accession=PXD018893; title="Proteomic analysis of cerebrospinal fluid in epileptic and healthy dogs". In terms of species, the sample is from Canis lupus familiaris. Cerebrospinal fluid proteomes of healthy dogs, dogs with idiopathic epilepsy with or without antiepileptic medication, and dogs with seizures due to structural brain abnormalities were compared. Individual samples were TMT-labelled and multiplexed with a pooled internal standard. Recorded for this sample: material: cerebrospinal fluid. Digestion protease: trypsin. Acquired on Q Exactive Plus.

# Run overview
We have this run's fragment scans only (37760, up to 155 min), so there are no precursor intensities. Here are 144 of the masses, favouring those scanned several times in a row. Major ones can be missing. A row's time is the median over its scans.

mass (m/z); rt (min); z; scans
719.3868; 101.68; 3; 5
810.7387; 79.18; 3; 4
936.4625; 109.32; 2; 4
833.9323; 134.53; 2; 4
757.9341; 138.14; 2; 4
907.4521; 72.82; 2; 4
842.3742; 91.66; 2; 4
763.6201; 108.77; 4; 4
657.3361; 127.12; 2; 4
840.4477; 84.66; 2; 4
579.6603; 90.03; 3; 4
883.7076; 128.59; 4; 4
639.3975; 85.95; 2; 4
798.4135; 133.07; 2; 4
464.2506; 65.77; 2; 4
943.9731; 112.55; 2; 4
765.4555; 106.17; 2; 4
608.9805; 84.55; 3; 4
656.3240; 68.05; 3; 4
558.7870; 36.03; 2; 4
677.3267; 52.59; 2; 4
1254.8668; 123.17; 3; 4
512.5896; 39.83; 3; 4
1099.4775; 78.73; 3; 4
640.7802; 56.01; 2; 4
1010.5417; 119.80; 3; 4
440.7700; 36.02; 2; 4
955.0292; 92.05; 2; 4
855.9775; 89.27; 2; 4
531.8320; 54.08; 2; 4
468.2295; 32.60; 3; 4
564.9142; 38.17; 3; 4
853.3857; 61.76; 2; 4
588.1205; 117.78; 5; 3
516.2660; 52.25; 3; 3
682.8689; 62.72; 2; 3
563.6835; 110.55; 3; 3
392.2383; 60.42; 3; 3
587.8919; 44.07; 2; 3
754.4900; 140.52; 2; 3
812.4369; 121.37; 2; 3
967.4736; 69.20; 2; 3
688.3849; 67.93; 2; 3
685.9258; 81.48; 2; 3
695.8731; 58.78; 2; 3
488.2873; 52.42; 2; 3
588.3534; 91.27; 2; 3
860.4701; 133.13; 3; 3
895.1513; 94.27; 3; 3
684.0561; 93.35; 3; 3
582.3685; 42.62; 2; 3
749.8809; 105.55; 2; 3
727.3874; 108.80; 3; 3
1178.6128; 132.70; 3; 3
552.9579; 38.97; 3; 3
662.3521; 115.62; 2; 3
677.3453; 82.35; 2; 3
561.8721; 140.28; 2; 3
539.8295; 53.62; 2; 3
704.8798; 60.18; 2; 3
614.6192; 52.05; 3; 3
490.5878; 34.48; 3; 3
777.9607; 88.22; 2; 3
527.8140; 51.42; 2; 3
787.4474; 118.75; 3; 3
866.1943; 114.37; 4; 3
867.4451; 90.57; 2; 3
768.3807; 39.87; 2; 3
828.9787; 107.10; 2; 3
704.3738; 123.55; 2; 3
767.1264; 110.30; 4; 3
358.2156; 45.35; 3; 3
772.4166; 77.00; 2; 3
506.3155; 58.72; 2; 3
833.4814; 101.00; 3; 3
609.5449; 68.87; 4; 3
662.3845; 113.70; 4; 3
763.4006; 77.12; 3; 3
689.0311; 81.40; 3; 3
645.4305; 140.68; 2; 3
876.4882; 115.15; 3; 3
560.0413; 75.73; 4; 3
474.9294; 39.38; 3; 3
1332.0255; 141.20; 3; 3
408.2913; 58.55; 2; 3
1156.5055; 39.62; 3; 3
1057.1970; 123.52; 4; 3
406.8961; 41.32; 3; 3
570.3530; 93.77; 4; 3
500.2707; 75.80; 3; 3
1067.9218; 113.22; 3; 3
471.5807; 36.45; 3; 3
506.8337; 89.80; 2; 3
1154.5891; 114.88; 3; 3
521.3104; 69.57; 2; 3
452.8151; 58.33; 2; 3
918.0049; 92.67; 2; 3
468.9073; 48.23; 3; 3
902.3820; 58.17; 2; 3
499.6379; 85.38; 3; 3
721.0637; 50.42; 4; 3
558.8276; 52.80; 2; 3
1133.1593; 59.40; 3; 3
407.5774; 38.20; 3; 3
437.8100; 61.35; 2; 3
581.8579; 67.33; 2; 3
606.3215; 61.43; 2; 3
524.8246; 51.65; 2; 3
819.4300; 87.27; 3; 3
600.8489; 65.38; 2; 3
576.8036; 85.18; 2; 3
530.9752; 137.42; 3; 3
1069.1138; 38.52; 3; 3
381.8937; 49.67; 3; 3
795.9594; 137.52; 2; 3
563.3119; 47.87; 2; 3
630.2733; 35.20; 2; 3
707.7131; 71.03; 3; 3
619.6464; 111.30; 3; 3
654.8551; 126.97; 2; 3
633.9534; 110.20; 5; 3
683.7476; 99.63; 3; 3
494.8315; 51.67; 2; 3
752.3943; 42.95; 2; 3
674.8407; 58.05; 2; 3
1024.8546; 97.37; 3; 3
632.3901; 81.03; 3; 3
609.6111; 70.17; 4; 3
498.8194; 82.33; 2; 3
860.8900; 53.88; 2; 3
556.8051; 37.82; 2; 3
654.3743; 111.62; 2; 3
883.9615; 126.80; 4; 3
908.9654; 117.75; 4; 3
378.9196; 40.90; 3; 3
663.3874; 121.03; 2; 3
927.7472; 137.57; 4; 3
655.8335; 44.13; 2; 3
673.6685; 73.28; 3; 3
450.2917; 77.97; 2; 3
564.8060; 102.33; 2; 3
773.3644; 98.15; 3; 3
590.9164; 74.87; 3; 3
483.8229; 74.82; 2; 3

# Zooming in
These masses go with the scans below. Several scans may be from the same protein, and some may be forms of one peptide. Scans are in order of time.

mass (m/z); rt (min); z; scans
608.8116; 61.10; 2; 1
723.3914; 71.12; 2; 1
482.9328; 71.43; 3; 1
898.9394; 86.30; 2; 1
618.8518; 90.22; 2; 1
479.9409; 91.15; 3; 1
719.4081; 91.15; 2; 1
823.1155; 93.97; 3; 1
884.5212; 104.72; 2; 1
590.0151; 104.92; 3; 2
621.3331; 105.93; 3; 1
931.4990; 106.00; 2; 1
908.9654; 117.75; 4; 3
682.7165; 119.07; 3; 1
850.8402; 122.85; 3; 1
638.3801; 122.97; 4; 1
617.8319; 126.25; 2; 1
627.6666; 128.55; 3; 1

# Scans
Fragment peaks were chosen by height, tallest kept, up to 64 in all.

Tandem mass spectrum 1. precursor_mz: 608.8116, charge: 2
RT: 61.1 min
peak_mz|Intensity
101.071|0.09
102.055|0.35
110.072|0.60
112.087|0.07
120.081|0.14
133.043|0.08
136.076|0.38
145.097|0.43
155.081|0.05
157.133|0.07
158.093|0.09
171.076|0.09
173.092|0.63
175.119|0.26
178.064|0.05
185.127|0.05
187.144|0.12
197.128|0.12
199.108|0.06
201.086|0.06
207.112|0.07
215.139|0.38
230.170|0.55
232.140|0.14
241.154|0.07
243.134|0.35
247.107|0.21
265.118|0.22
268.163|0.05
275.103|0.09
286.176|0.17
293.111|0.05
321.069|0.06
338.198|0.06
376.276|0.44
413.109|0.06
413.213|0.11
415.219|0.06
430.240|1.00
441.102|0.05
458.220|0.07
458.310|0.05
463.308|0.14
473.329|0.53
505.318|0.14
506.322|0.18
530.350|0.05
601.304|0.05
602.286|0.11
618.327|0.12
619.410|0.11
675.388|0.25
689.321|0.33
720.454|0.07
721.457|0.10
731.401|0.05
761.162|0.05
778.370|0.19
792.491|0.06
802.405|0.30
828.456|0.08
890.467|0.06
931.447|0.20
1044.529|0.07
Peptide matches:
1. TALELSGDPTGR: 99%
Protein: Phospholipid transfer protein (PLTP, A0A8C0NM73)
Interpreted peaks: imm E at 102.055, imm R-NH3 at 112.087, a2 at 145.097, b2-H2O at 155.081, y1-NH3 at 158.093, b2 at 173.092, y1 at 175.119, y2 at 232.140, b3-H2O at 268.163, b3 at 286.176, y4-NH3 at 413.213, b4 at 415.219, y4 at 430.240, y6 at 602.286, y7 at 689.321, y8 at 802.405, y9 at 931.447, y10 at 1044.529

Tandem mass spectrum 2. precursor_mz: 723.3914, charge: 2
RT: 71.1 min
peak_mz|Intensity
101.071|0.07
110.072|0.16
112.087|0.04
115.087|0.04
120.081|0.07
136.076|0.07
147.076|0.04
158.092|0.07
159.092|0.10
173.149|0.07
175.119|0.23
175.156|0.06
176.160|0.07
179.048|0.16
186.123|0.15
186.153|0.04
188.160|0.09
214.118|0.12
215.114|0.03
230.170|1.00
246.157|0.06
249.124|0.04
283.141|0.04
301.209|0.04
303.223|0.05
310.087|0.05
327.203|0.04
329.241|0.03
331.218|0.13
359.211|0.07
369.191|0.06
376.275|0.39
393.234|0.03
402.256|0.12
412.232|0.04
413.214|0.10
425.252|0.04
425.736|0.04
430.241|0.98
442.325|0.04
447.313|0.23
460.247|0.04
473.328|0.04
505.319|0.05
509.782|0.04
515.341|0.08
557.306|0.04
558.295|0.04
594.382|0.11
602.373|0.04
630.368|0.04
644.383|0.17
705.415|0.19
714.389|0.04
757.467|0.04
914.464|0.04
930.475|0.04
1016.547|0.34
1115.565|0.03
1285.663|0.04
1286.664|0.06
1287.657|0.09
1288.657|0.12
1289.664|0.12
Compared with scan 1, the neutral mass is about 229.16 Da heavier. The peaks in common include that scan's y1 and y4. Moved by the same mass: scan 1's b2 to 402.256, b3 to 515.341, b4 to 644.383.
Peptide matches:
1. [+229.1629]-TALELSGDPTGR: 99%
Protein: Phospholipid transfer protein (PLTP, A0A8C0NM73)
Interpreted peaks: imm R-NH3 at 112.087, y1-NH3 at 158.092, y1 at 175.119, y2-NH3 at 215.114, cleaved tag at 230.170, a1 at 303.223, b1 at 331.218, b2 at 402.256, y4-H2O at 412.232, y4-NH3 at 413.214, y4 at 430.241, b3 at 515.341, y11^2 at 558.295, b4 at 644.383, prec-H2O^2 at 714.389, b5 at 757.467, b8 at 1016.547, y11 at 1115.565

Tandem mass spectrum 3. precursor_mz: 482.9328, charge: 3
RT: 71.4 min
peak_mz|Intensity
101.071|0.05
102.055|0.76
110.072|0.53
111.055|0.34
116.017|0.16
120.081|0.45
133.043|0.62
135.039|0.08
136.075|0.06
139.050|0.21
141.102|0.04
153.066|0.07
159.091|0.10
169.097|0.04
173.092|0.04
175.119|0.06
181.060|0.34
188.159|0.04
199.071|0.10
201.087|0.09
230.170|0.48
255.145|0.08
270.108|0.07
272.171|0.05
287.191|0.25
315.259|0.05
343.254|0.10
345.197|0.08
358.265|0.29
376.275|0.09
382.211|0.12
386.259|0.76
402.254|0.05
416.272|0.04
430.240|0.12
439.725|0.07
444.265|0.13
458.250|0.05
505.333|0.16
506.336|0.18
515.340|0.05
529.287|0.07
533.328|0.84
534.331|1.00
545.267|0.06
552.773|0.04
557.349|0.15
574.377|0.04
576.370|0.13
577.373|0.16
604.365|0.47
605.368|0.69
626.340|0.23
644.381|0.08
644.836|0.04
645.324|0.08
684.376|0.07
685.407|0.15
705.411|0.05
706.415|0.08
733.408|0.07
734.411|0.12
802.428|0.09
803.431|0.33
Peptide matches:
1. [+229.1629]-TALELSGDPTGR as its M+1 isotope: 55%
Protein: Phospholipid transfer protein (PLTP, A0A8C0NM73), if the peptide is right
Interpreted peaks: imm E at 102.055, y1 at 175.119, cleaved tag at 230.170, b2 at 402.254, y4 at 430.240, b3 at 515.340, y5 at 545.267, b4 at 644.381

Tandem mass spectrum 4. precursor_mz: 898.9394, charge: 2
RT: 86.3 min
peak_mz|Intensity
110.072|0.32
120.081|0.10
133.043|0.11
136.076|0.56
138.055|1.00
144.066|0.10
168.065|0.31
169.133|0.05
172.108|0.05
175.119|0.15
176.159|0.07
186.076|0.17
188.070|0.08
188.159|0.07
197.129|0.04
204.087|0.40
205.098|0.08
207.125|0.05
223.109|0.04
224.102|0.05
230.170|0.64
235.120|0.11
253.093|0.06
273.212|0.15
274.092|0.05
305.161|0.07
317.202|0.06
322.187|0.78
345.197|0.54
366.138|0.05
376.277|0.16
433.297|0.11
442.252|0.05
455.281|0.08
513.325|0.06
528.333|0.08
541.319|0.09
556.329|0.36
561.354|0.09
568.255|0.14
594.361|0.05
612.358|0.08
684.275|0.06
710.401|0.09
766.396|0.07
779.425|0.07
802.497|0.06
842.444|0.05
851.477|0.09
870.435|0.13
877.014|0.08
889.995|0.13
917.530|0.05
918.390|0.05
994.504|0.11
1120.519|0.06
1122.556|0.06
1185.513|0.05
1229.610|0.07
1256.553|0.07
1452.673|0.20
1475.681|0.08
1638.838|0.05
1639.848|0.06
Peptide matches:
1. [+229.1629]-DPVASTSNLDMDFR: 99%
Protein: Phospholipid transfer protein (PLTP, A0A8C0NM73)
Interpreted peaks: imm F at 120.081, y1 at 175.119, cleaved tag at 230.170, y2-NH3 at 305.161, a1 at 317.202, y2 at 322.187, b1 at 345.197, b2 at 442.252, a3 at 513.325, b3 at 541.319, y4 at 568.255, b4 at 612.358, y10 at 1185.513, b10 at 1229.610, y11 at 1256.553, y13 at 1452.673, b12 at 1475.681

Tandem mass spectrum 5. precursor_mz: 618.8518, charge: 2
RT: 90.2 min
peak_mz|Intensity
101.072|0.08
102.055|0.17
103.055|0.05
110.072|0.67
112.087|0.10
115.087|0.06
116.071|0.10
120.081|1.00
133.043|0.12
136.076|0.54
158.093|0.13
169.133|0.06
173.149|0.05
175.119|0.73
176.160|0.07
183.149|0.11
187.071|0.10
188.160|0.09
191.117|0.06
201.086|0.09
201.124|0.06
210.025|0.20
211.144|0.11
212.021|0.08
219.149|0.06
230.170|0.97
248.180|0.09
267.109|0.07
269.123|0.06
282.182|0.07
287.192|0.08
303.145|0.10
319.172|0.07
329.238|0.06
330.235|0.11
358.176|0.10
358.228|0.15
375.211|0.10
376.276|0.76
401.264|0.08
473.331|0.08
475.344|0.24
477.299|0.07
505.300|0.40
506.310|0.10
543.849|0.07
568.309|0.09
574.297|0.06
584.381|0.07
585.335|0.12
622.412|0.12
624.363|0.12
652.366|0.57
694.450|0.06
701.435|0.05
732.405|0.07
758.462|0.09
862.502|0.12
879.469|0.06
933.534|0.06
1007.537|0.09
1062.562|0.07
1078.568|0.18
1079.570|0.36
Peptide matches:
1. [+229.1629]-GAFFPLAER: 99%
Protein: Phospholipid transfer protein (PLTP, A0A8C0NM73)
Interpreted peaks: imm E at 102.055, imm R-NH3 at 112.087, imm F at 120.081, y1-NH3 at 158.093, y1 at 175.119, cleaved tag at 230.170, internal PLA at 282.182, b1 at 287.192, a2 at 330.235, y3-NH3 at 358.176, b2 at 358.228, a3 at 477.299, b3 at 505.300, y5-NH3 at 568.309, y5 at 585.335, b4 at 652.366, y6 at 732.405, b6 at 862.502, y7 at 879.469, b7 at 933.534

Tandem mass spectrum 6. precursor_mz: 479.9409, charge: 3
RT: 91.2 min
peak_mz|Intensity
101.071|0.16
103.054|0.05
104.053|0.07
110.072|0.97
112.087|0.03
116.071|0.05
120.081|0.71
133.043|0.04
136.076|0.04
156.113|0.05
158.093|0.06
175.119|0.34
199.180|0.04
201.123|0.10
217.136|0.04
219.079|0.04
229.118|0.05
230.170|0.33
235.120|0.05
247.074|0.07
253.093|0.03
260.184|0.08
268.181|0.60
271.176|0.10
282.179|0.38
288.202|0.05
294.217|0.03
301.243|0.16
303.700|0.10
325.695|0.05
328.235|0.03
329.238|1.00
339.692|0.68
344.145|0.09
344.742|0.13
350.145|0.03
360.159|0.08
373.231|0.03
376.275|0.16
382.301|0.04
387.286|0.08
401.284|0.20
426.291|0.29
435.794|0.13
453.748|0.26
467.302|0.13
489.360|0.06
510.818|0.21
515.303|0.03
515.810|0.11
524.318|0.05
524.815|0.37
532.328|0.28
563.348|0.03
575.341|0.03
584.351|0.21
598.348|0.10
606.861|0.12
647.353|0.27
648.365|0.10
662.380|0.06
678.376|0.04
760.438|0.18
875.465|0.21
Peptide matches:
1. [+229.1629]-VPHDLDMLLR: 99%
Protein: Phospholipid transfer protein (PLTP, A0A8C0NM73)
Interpreted peaks: imm M at 104.053, imm H at 110.072, imm R-NH3 at 112.087, y1-NH3 at 158.093, y1 at 175.119, internal DL-CO at 201.123, internal DM-CO at 219.079, internal DL at 229.118, cleaved tag at 230.170, internal PH at 235.120, internal DM at 247.074, internal HD at 253.093, y2-NH3 at 271.176, b3^2 at 282.179, y2 at 288.202, a1 at 301.243, b1 at 329.238, b4^2 at 339.692, internal DLD at 344.145, internal PHD at 350.145, internal LDM at 360.159, y3 at 401.284, b2 at 426.291, b6^2 at 453.748, y4-NH3 at 515.303, y4 at 532.328, b3 at 563.348, y5 at 647.353, b4 at 678.376, y6 at 760.438, y7 at 875.465

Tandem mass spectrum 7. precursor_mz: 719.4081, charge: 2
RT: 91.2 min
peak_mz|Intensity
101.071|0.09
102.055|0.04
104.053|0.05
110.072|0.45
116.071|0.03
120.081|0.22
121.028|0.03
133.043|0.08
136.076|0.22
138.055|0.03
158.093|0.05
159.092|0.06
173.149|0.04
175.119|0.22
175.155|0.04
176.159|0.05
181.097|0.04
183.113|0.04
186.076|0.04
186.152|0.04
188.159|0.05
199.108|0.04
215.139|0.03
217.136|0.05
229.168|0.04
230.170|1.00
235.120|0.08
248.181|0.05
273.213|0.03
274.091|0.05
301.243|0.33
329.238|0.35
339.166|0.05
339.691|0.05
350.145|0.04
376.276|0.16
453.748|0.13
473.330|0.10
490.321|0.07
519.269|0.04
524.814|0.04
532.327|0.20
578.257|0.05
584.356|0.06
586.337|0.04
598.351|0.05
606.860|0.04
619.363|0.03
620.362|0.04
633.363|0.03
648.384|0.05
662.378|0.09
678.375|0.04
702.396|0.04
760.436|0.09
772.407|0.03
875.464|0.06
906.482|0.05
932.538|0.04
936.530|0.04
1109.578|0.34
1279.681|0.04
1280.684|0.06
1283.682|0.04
Same neutral mass as scan 6, in a different charge state and at about the same time. Shared peaks include scan 6's b1, b4, b6^2, y1, y4, y6 and y7.
Peptide matches:
1. [+229.1629]-VPHDLDMLLR: 99%
Protein: Phospholipid transfer protein (PLTP, A0A8C0NM73)
Interpreted peaks: imm M at 104.053, imm H at 110.072, y1-NH3 at 158.093, y1 at 175.119, cleaved tag at 230.170, a1 at 301.243, b1 at 329.238, internal PHD at 350.145, b6^2 at 453.748, b7^2 at 519.269, y4 at 532.327, internal PHDLD at 578.257, b4 at 678.375, y6 at 760.436, y7 at 875.464, b6 at 906.482, y9 at 1109.578

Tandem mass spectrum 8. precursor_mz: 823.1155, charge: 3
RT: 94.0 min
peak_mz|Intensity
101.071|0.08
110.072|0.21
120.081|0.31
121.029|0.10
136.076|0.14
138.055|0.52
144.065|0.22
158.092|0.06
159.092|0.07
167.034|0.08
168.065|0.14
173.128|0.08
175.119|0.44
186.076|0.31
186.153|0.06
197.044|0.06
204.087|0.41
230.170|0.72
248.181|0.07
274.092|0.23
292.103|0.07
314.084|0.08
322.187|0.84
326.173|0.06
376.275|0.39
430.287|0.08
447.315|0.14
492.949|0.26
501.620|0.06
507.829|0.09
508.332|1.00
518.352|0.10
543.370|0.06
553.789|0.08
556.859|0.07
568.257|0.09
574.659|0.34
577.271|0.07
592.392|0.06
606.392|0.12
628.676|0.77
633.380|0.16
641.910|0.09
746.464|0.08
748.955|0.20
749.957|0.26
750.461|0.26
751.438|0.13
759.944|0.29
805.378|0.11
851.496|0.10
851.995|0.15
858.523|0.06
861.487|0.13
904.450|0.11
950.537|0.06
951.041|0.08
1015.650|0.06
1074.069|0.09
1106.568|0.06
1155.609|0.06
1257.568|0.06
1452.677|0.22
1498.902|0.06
Against scan 4, this peptide measures about 670.46 Da heavier. Recurring here: that scan's y1, y2, y4 and y13. Moved by the same mass: scan 4's b1 to 1015.650 (b5 here).
Peptide matches:
1. [+229.1629]-SLLK[+229.1629]DPVASTSNLDMDFR: 99%
Protein: Phospholipid transfer protein (PLTP, A0A8C0NM73)
Interpreted peaks: imm F at 120.081, y1-NH3 at 158.092, y1 at 175.119, cleaved tag at 230.170, y2 at 322.187, b2 at 430.287, b5^2 at 508.332, b3 at 543.370, b6^2 at 556.859, y4 at 568.257, b7^2 at 606.392, b8^2 at 641.910, b14^2 at 950.537, b14^2 13C at 951.041, b5 at 1015.650, y13 at 1452.677

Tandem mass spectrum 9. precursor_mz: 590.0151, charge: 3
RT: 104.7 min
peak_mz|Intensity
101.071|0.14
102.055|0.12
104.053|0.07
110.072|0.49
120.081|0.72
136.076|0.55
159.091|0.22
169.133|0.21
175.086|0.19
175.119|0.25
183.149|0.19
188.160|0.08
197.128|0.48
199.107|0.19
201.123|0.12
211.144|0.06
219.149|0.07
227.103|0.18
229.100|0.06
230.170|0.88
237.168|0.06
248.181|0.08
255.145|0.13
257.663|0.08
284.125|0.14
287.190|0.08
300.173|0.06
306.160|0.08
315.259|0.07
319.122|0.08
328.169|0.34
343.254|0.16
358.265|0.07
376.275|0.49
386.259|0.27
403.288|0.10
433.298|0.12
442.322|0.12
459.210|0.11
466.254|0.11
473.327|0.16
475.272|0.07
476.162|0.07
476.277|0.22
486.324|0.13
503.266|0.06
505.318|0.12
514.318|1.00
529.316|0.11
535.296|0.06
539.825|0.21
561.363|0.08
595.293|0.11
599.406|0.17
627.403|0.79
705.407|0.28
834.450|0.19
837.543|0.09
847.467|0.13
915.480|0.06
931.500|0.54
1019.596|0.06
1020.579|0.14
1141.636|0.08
Peptide matches:
1. [+229.1629]-GVQIPLPEGINFVR: 99%
Protein: Phospholipid transfer protein (PLTP, A0A8C0NM73)
Interpreted peaks: imm Q at 101.071, imm E at 102.055, imm F at 120.081, y1 at 175.119, cleaved tag at 230.170, internal PEG at 284.125, b1 at 287.190, a2 at 358.265, b2 at 386.259, y8^2 at 466.254, a3 at 486.324, b3 at 514.318, y4 at 535.296, a4 at 599.406, b4 at 627.403, y6 at 705.407, y7 at 834.450, b6 at 837.543, y8 at 931.500, y10 at 1141.636

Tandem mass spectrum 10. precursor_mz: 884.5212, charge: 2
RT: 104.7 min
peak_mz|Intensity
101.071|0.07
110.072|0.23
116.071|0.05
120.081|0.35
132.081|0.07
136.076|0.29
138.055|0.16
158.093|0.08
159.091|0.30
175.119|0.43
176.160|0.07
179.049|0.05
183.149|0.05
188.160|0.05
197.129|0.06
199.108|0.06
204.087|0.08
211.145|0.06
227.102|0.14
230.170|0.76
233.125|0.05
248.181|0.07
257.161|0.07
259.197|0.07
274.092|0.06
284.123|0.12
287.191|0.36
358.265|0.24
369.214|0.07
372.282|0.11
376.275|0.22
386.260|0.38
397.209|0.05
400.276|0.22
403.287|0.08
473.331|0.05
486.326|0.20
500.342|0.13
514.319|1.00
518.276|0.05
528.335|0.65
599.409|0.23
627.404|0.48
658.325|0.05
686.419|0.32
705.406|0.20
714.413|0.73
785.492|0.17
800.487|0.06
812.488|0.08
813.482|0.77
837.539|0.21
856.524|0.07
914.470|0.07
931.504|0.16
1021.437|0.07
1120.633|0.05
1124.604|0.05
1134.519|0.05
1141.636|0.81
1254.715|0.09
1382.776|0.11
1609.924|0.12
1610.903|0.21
Same neutral mass as scan 9, in a different charge state and at about the same time. The peaks in common include that scan's b2, b3, b4, b6, y1, y6, y8 and y10.
Peptide matches:
1. [+229.1629]-GVQIPLPEGINFVR: 99%
Protein: Phospholipid transfer protein (PLTP, A0A8C0NM73)
Interpreted peaks: imm Q at 101.071, imm F at 120.081, y1-NH3 at 158.093, y1 at 175.119, internal IP-CO at 183.149, internal PE-CO at 199.108, internal IP at 211.145, internal PE at 227.102, cleaved tag at 230.170, y2-NH3 at 257.161, a1 at 259.197, internal PEG at 284.123, b1 at 287.191, a2 at 358.265, b2 at 386.260, internal LPEG at 397.209, a3 at 486.326, b3 at 514.319, y4-NH3 at 518.276, a4 at 599.409, b4 at 627.404, y6 at 705.406, b6 at 837.539, y8-NH3 at 914.470, y8 at 931.504, y10-NH3 at 1124.604, y10 at 1141.636, y11 at 1254.715, y12 at 1382.776

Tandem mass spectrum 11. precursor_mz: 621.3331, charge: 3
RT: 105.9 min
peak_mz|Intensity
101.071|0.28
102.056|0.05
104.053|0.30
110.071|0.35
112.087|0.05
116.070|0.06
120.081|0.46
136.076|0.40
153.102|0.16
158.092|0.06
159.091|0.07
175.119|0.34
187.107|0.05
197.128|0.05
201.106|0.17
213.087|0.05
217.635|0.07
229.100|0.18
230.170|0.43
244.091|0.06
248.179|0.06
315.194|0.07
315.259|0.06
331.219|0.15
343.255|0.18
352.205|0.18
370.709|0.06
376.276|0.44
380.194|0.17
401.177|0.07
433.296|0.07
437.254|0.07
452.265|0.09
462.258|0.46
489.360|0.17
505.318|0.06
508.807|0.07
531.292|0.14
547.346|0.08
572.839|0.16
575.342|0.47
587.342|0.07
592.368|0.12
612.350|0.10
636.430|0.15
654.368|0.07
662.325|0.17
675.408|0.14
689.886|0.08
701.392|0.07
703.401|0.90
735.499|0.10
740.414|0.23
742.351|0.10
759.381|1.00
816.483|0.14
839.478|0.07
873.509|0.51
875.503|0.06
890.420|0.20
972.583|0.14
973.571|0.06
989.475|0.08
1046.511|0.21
Peptide matches:
1. [+229.1629]-TMLQIGVMPMLNER: 99%
Protein: Phospholipid transfer protein (PLTP, A0A8C0NM73)
Interpreted peaks: imm Q at 101.071, imm E at 102.056, imm M at 104.053, imm R-NH3 at 112.087, y1-NH3 at 158.092, y1 at 175.119, internal MP-CO at 201.106, internal MP at 229.100, cleaved tag at 230.170, internal NE at 244.091, b1 at 331.219, y6^2 at 380.194, y3-NH3 at 401.177, b2 at 462.258, y4 at 531.292, a3 at 547.346, b3 at 575.342, y5 at 662.325, a4 at 675.408, b4 at 703.401, y6-NH3 at 742.351, y6 at 759.381, b5 at 816.483, b6 at 873.509, y7 at 890.420, b7 at 972.583, y9 at 1046.511

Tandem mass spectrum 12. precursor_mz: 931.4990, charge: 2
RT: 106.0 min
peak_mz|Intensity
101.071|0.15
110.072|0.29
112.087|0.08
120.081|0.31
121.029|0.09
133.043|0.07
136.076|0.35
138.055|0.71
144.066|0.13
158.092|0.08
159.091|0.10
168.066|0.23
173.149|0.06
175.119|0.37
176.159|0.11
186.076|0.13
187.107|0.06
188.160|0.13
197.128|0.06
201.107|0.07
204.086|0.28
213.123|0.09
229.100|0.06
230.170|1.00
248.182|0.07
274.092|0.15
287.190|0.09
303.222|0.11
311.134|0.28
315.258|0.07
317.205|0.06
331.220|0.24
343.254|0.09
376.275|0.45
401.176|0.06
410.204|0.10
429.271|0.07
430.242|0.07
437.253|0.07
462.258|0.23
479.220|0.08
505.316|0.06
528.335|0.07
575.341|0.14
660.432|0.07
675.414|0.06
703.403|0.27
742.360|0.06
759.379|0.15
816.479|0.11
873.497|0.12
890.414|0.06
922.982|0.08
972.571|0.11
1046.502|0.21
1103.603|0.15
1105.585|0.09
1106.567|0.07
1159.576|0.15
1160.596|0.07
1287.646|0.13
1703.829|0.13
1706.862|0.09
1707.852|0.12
Same neutral mass as scan 11, at another charge and at about the same time. Shared peaks include scan 11's b4, b5, b6, b7, y1, y6, y7 and y9.
Peptide matches:
1. [+229.1629]-TMLQIGVMPMLNER: 99%
Protein: Phospholipid transfer protein (PLTP, A0A8C0NM73)
Interpreted peaks: imm Q at 101.071, imm R-NH3 at 112.087, y1-NH3 at 158.092, y1 at 175.119, cleaved tag at 230.170, a1 at 303.222, b1 at 331.220, y3-NH3 at 401.176, b2 at 462.258, b3 at 575.341, b4 at 703.403, y6-NH3 at 742.360, y6 at 759.379, b5 at 816.479, b6 at 873.497, y7 at 890.414, prec-NH3^2 at 922.982, b7 at 972.571, y9 at 1046.502, b8 at 1103.603, y10 at 1159.576, y11 at 1287.646

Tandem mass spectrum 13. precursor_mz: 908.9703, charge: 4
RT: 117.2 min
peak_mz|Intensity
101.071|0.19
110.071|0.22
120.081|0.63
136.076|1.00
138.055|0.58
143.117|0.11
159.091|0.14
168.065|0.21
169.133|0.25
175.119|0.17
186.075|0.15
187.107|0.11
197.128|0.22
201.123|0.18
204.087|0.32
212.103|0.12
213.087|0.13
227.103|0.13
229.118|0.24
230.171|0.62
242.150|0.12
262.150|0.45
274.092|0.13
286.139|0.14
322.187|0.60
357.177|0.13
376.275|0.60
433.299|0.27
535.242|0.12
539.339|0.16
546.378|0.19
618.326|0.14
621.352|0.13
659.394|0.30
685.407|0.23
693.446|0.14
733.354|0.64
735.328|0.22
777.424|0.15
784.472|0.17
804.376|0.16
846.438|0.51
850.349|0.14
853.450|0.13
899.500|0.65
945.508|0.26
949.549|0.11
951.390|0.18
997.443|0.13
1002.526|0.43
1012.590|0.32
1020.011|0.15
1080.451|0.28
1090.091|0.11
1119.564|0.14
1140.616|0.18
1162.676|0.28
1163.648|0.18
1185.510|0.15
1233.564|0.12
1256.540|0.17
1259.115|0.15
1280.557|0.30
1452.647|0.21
Peptide matches:
1. [+229.1629]-SSVDDLVGIDYSLLK[+229.1629]DPVASTSNLDMDFR as its M+2 isotope: 90%
Protein: Phospholipid transfer protein (PLTP, A0A8C0NM73)
Interpreted peaks: imm F at 120.081, imm Y at 136.076, y1 at 175.119, cleaved tag at 230.171, internal GID at 286.139, y2 at 322.187, b4 at 618.326, b5 at 733.354, b6 at 846.438, b7 at 945.508, y8 at 997.443, b8 at 1002.526, b16^2 at 1090.091, y18^2 at 1119.564, y10 at 1185.510, y11 at 1256.540

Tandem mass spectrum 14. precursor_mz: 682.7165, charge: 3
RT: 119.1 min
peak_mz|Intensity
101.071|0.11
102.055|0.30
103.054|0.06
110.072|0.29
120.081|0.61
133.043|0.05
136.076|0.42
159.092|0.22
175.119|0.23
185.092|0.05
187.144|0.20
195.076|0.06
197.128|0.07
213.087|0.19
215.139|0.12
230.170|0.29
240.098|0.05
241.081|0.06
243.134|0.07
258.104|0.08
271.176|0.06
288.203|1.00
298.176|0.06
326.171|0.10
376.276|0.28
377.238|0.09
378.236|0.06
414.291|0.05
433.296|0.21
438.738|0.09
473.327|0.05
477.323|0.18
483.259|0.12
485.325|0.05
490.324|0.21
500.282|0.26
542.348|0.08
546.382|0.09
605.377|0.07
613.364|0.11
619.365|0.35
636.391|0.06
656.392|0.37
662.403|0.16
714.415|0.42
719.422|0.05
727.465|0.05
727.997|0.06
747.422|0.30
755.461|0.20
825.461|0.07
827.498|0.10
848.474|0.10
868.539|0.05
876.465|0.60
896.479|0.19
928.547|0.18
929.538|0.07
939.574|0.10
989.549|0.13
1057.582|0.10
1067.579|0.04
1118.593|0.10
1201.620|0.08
Peptide matches:
1. [+229.1629]-FLEQELETITIPDLR: 99%
Protein: Phospholipid transfer protein (PLTP, A0A8C0NM73)
Interpreted peaks: imm Q at 101.071, imm E at 102.055, imm F at 120.081, y1 at 175.119, internal PD-CO at 185.092, internal TI-CO at 187.144, internal TI-H2O at 197.128, internal PD at 213.087, internal TI at 215.139, cleaved tag at 230.170, internal LE at 243.134, y2-NH3 at 271.176, y2 at 288.203, internal IPD at 326.171, b1 at 377.238, y4-NH3 at 483.259, b2 at 490.324, y4 at 500.282, y5 at 613.364, b3 at 619.365, y6 at 714.415, b4 at 747.422, y7 at 827.498, a5 at 848.474, b5 at 876.465, y8 at 928.547, b6 at 989.549, y9 at 1057.582, b7 at 1118.593, b8-H2O at 1201.620
Probably co-isolated: [+229.1629]-ALAGNVIAWAESHIEIYGGATK[+229.1629] (4+), giving y1 at 376.276, b2 at 414.291, y2 at 477.323, b3 at 485.325, b4 at 542.348, y4 at 605.377, b5 at 656.392, y5 at 662.403, b6 at 755.461, y6 at 825.461, b7 at 868.539

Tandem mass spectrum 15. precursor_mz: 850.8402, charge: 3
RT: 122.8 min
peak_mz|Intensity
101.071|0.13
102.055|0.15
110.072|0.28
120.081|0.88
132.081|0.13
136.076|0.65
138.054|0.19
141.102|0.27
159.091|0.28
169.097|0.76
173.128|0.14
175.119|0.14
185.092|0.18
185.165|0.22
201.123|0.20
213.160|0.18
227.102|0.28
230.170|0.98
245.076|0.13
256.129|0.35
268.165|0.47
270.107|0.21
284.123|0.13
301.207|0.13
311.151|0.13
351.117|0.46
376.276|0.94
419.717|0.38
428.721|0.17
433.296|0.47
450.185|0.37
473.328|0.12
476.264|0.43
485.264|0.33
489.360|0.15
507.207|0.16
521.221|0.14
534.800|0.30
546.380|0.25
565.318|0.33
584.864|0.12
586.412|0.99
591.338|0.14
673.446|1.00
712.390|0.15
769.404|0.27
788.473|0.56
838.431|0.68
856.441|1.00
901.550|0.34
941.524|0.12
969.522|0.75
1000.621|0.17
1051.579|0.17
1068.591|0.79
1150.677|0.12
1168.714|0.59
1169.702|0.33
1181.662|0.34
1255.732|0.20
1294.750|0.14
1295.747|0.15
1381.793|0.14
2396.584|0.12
Peptide matches:
1. [+229.1629]-ATYFGSIVLLSPAVIDSPLK[+229.1629] as its M+1 isotope: 99%
Protein: Phospholipid transfer protein (PLTP, A0A8C0NM73)
Interpreted peaks: imm F at 120.081, imm Y at 136.076, internal PA-CO at 141.102, internal PA at 169.097, internal SI-CO at 173.128, internal SP at 185.092, internal IV-CO at 185.165, internal SI at 201.123, internal IV at 213.160, cleaved tag at 230.170, internal SPA at 256.129, internal PAV at 268.165, b1 at 301.207, y1 at 376.276, y2 at 489.360, b3 at 565.318, y9^2 at 584.864, y3 at 586.412, y4 at 673.446, b4 at 712.390, b5 at 769.404, y5 at 788.473, b6-H2O at 838.431, b6 at 856.441, y6 at 901.550, a7 at 941.524, b7 at 969.522, y7 at 1000.621, b8 at 1068.591, y9 at 1168.714, b9 at 1181.662, y10 at 1255.732, b10 at 1294.750, b10 13C at 1295.747, b11 at 1381.793

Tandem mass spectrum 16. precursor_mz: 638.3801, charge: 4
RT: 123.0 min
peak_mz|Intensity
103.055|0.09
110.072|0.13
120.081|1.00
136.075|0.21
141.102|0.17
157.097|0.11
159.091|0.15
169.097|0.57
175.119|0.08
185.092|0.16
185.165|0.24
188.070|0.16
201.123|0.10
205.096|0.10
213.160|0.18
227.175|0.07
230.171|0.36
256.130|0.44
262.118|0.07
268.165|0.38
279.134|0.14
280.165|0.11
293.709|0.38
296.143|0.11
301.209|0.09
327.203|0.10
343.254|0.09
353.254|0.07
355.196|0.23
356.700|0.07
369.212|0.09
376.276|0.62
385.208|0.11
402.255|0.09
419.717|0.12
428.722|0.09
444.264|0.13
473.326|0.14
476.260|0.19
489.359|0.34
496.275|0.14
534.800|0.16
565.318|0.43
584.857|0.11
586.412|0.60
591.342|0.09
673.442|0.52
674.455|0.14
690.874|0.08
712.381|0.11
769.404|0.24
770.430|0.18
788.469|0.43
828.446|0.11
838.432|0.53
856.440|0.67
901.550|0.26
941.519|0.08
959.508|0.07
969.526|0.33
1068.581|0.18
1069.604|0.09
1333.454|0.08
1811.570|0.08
Peptide matches:
1. [+229.1629]-ATYFGSIVLLSPAVIDSPLK[+229.1629] as its M+1 isotope: 99%
Protein: Phospholipid transfer protein (PLTP, A0A8C0NM73)
Interpreted peaks: imm F at 120.081, imm Y at 136.075, internal PA-CO at 141.102, internal SP-CO at 157.097, internal PA at 169.097, internal SP at 185.092, internal IV-CO at 185.165, internal SI at 201.123, internal FG at 205.096, internal IV at 213.160, internal LL at 227.175, cleaved tag at 230.171, internal SPA at 256.130, internal PAV at 268.165, y3^2 at 293.709, b1 at 301.209, internal SPAV at 355.196, internal LSPA at 369.212, y1 at 376.276, b2 at 402.255, y2 at 489.359, internal PAVID at 496.275, b3 at 565.318, y9^2 at 584.857, y3 at 586.412, y4 at 673.442, b4 at 712.381, b5 at 769.404, y5 at 788.469, a6 at 828.446, b6-H2O at 838.432, b6 at 856.440, y6 at 901.550, b7 at 969.526, b8 at 1068.581

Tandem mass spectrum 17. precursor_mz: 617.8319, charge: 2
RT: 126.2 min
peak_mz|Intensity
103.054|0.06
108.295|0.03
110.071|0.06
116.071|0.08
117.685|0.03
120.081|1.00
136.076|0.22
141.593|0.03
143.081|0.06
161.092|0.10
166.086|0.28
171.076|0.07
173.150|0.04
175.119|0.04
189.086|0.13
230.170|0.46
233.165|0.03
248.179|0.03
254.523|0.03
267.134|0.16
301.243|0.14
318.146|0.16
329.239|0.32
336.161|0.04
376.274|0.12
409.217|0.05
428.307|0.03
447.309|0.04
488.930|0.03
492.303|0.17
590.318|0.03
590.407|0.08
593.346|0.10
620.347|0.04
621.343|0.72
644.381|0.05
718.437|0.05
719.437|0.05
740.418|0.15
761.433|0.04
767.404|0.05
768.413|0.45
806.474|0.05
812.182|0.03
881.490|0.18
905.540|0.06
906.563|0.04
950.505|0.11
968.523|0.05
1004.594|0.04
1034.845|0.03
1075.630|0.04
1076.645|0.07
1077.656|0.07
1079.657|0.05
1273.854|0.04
Peptide matches:
1. [+229.1629]-VYEFLSTF: 99%
Protein: Phospholipid transfer protein (PLTP, A0A8C0NM73)
Interpreted peaks: imm F at 120.081, imm Y at 136.076, internal ST-CO at 161.092, y1 at 166.086, internal ST-H2O at 171.076, internal ST at 189.086, cleaved tag at 230.170, y2 at 267.134, a1 at 301.243, b1 at 329.239, b2 at 492.303, a3 at 593.346, b3 at 621.343, a4 at 740.418, b4 at 768.413, b5 at 881.490, b6 at 968.523

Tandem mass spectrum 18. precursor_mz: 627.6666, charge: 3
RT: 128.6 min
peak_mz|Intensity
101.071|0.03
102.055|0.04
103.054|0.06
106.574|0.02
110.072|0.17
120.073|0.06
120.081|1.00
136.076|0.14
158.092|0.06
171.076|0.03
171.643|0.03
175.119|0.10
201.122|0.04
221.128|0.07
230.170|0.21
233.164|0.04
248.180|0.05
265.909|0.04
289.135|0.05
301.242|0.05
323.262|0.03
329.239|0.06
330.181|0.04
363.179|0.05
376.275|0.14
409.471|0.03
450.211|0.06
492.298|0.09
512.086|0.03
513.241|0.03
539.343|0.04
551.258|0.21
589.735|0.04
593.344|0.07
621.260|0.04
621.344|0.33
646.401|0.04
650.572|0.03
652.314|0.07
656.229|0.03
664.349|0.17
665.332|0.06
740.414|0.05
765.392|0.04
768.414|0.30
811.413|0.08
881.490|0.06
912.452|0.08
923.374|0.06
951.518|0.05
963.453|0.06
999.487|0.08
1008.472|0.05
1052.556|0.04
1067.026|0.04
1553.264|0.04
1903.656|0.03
Peptide matches:
1. [+229.1629]-VYEFLSTFITSGMR as its M+1 isotope: 99%
Protein: Phospholipid transfer protein (PLTP, A0A8C0NM73)
Interpreted peaks: imm E at 102.055, imm F at 120.081, imm Y at 136.076, y1-NH3 at 158.092, y1 at 175.119, internal LS at 201.122, cleaved tag at 230.170, y2-NH3 at 289.135, a1 at 301.242, b1 at 329.239, y3 at 363.179, y4 at 450.211, b2 at 492.298, y5 at 551.258, a3 at 593.344, b3 at 621.344, y6 at 664.349, a4 at 740.414, b4 at 768.414, y7 at 811.413, b5 at 881.490, y8 at 912.452, y9 at 999.487

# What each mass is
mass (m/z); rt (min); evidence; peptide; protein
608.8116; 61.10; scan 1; TALELSGDPTGR; PLTP
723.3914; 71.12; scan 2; [+229.1629]-TALELSGDPTGR; PLTP
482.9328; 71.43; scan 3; [+229.1629]-TALELSGDPTGR as its M+1 isotope (uncertain); PLTP, if the peptide is right
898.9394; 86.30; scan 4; [+229.1629]-DPVASTSNLDMDFR; PLTP
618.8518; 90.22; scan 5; [+229.1629]-GAFFPLAER; PLTP
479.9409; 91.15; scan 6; [+229.1629]-VPHDLDMLLR; PLTP
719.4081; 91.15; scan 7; [+229.1629]-VPHDLDMLLR; PLTP
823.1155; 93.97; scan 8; [+229.1629]-SLLK[+229.1629]DPVASTSNLDMDFR; PLTP
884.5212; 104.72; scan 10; [+229.1629]-GVQIPLPEGINFVR; PLTP
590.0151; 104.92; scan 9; [+229.1629]-GVQIPLPEGINFVR; PLTP
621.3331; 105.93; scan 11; [+229.1629]-TMLQIGVMPMLNER; PLTP
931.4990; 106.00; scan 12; [+229.1629]-TMLQIGVMPMLNER; PLTP
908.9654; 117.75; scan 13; [+229.1629]-SSVDDLVGIDYSLLK[+229.1629]DPVASTSNLDMDFR as its M+2 isotope; PLTP
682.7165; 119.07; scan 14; [+229.1629]-FLEQELETITIPDLR; PLTP
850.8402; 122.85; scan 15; [+229.1629]-ATYFGSIVLLSPAVIDSPLK[+229.1629] as its M+1 isotope; PLTP
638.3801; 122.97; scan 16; [+229.1629]-ATYFGSIVLLSPAVIDSPLK[+229.1629] as its M+1 isotope; PLTP
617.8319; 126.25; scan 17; [+229.1629]-VYEFLSTF; PLTP
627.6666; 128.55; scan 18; [+229.1629]-VYEFLSTFITSGMR as its M+1 isotope; PLTP

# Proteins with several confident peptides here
- Scans 1, 2, 4, 5, 6, 7, 8, 9, 10, 11, 12, 13, 14, 15, 16, 17 and 18: 12 peptides of Phospholipid transfer protein (PLTP, A0A8C0NM73). These scans cover residues 41-55, 127-138, 164-177, 207-244, 295-324, 416-429 and 433-446 of its 495 residues. Scan 3 may belong here too.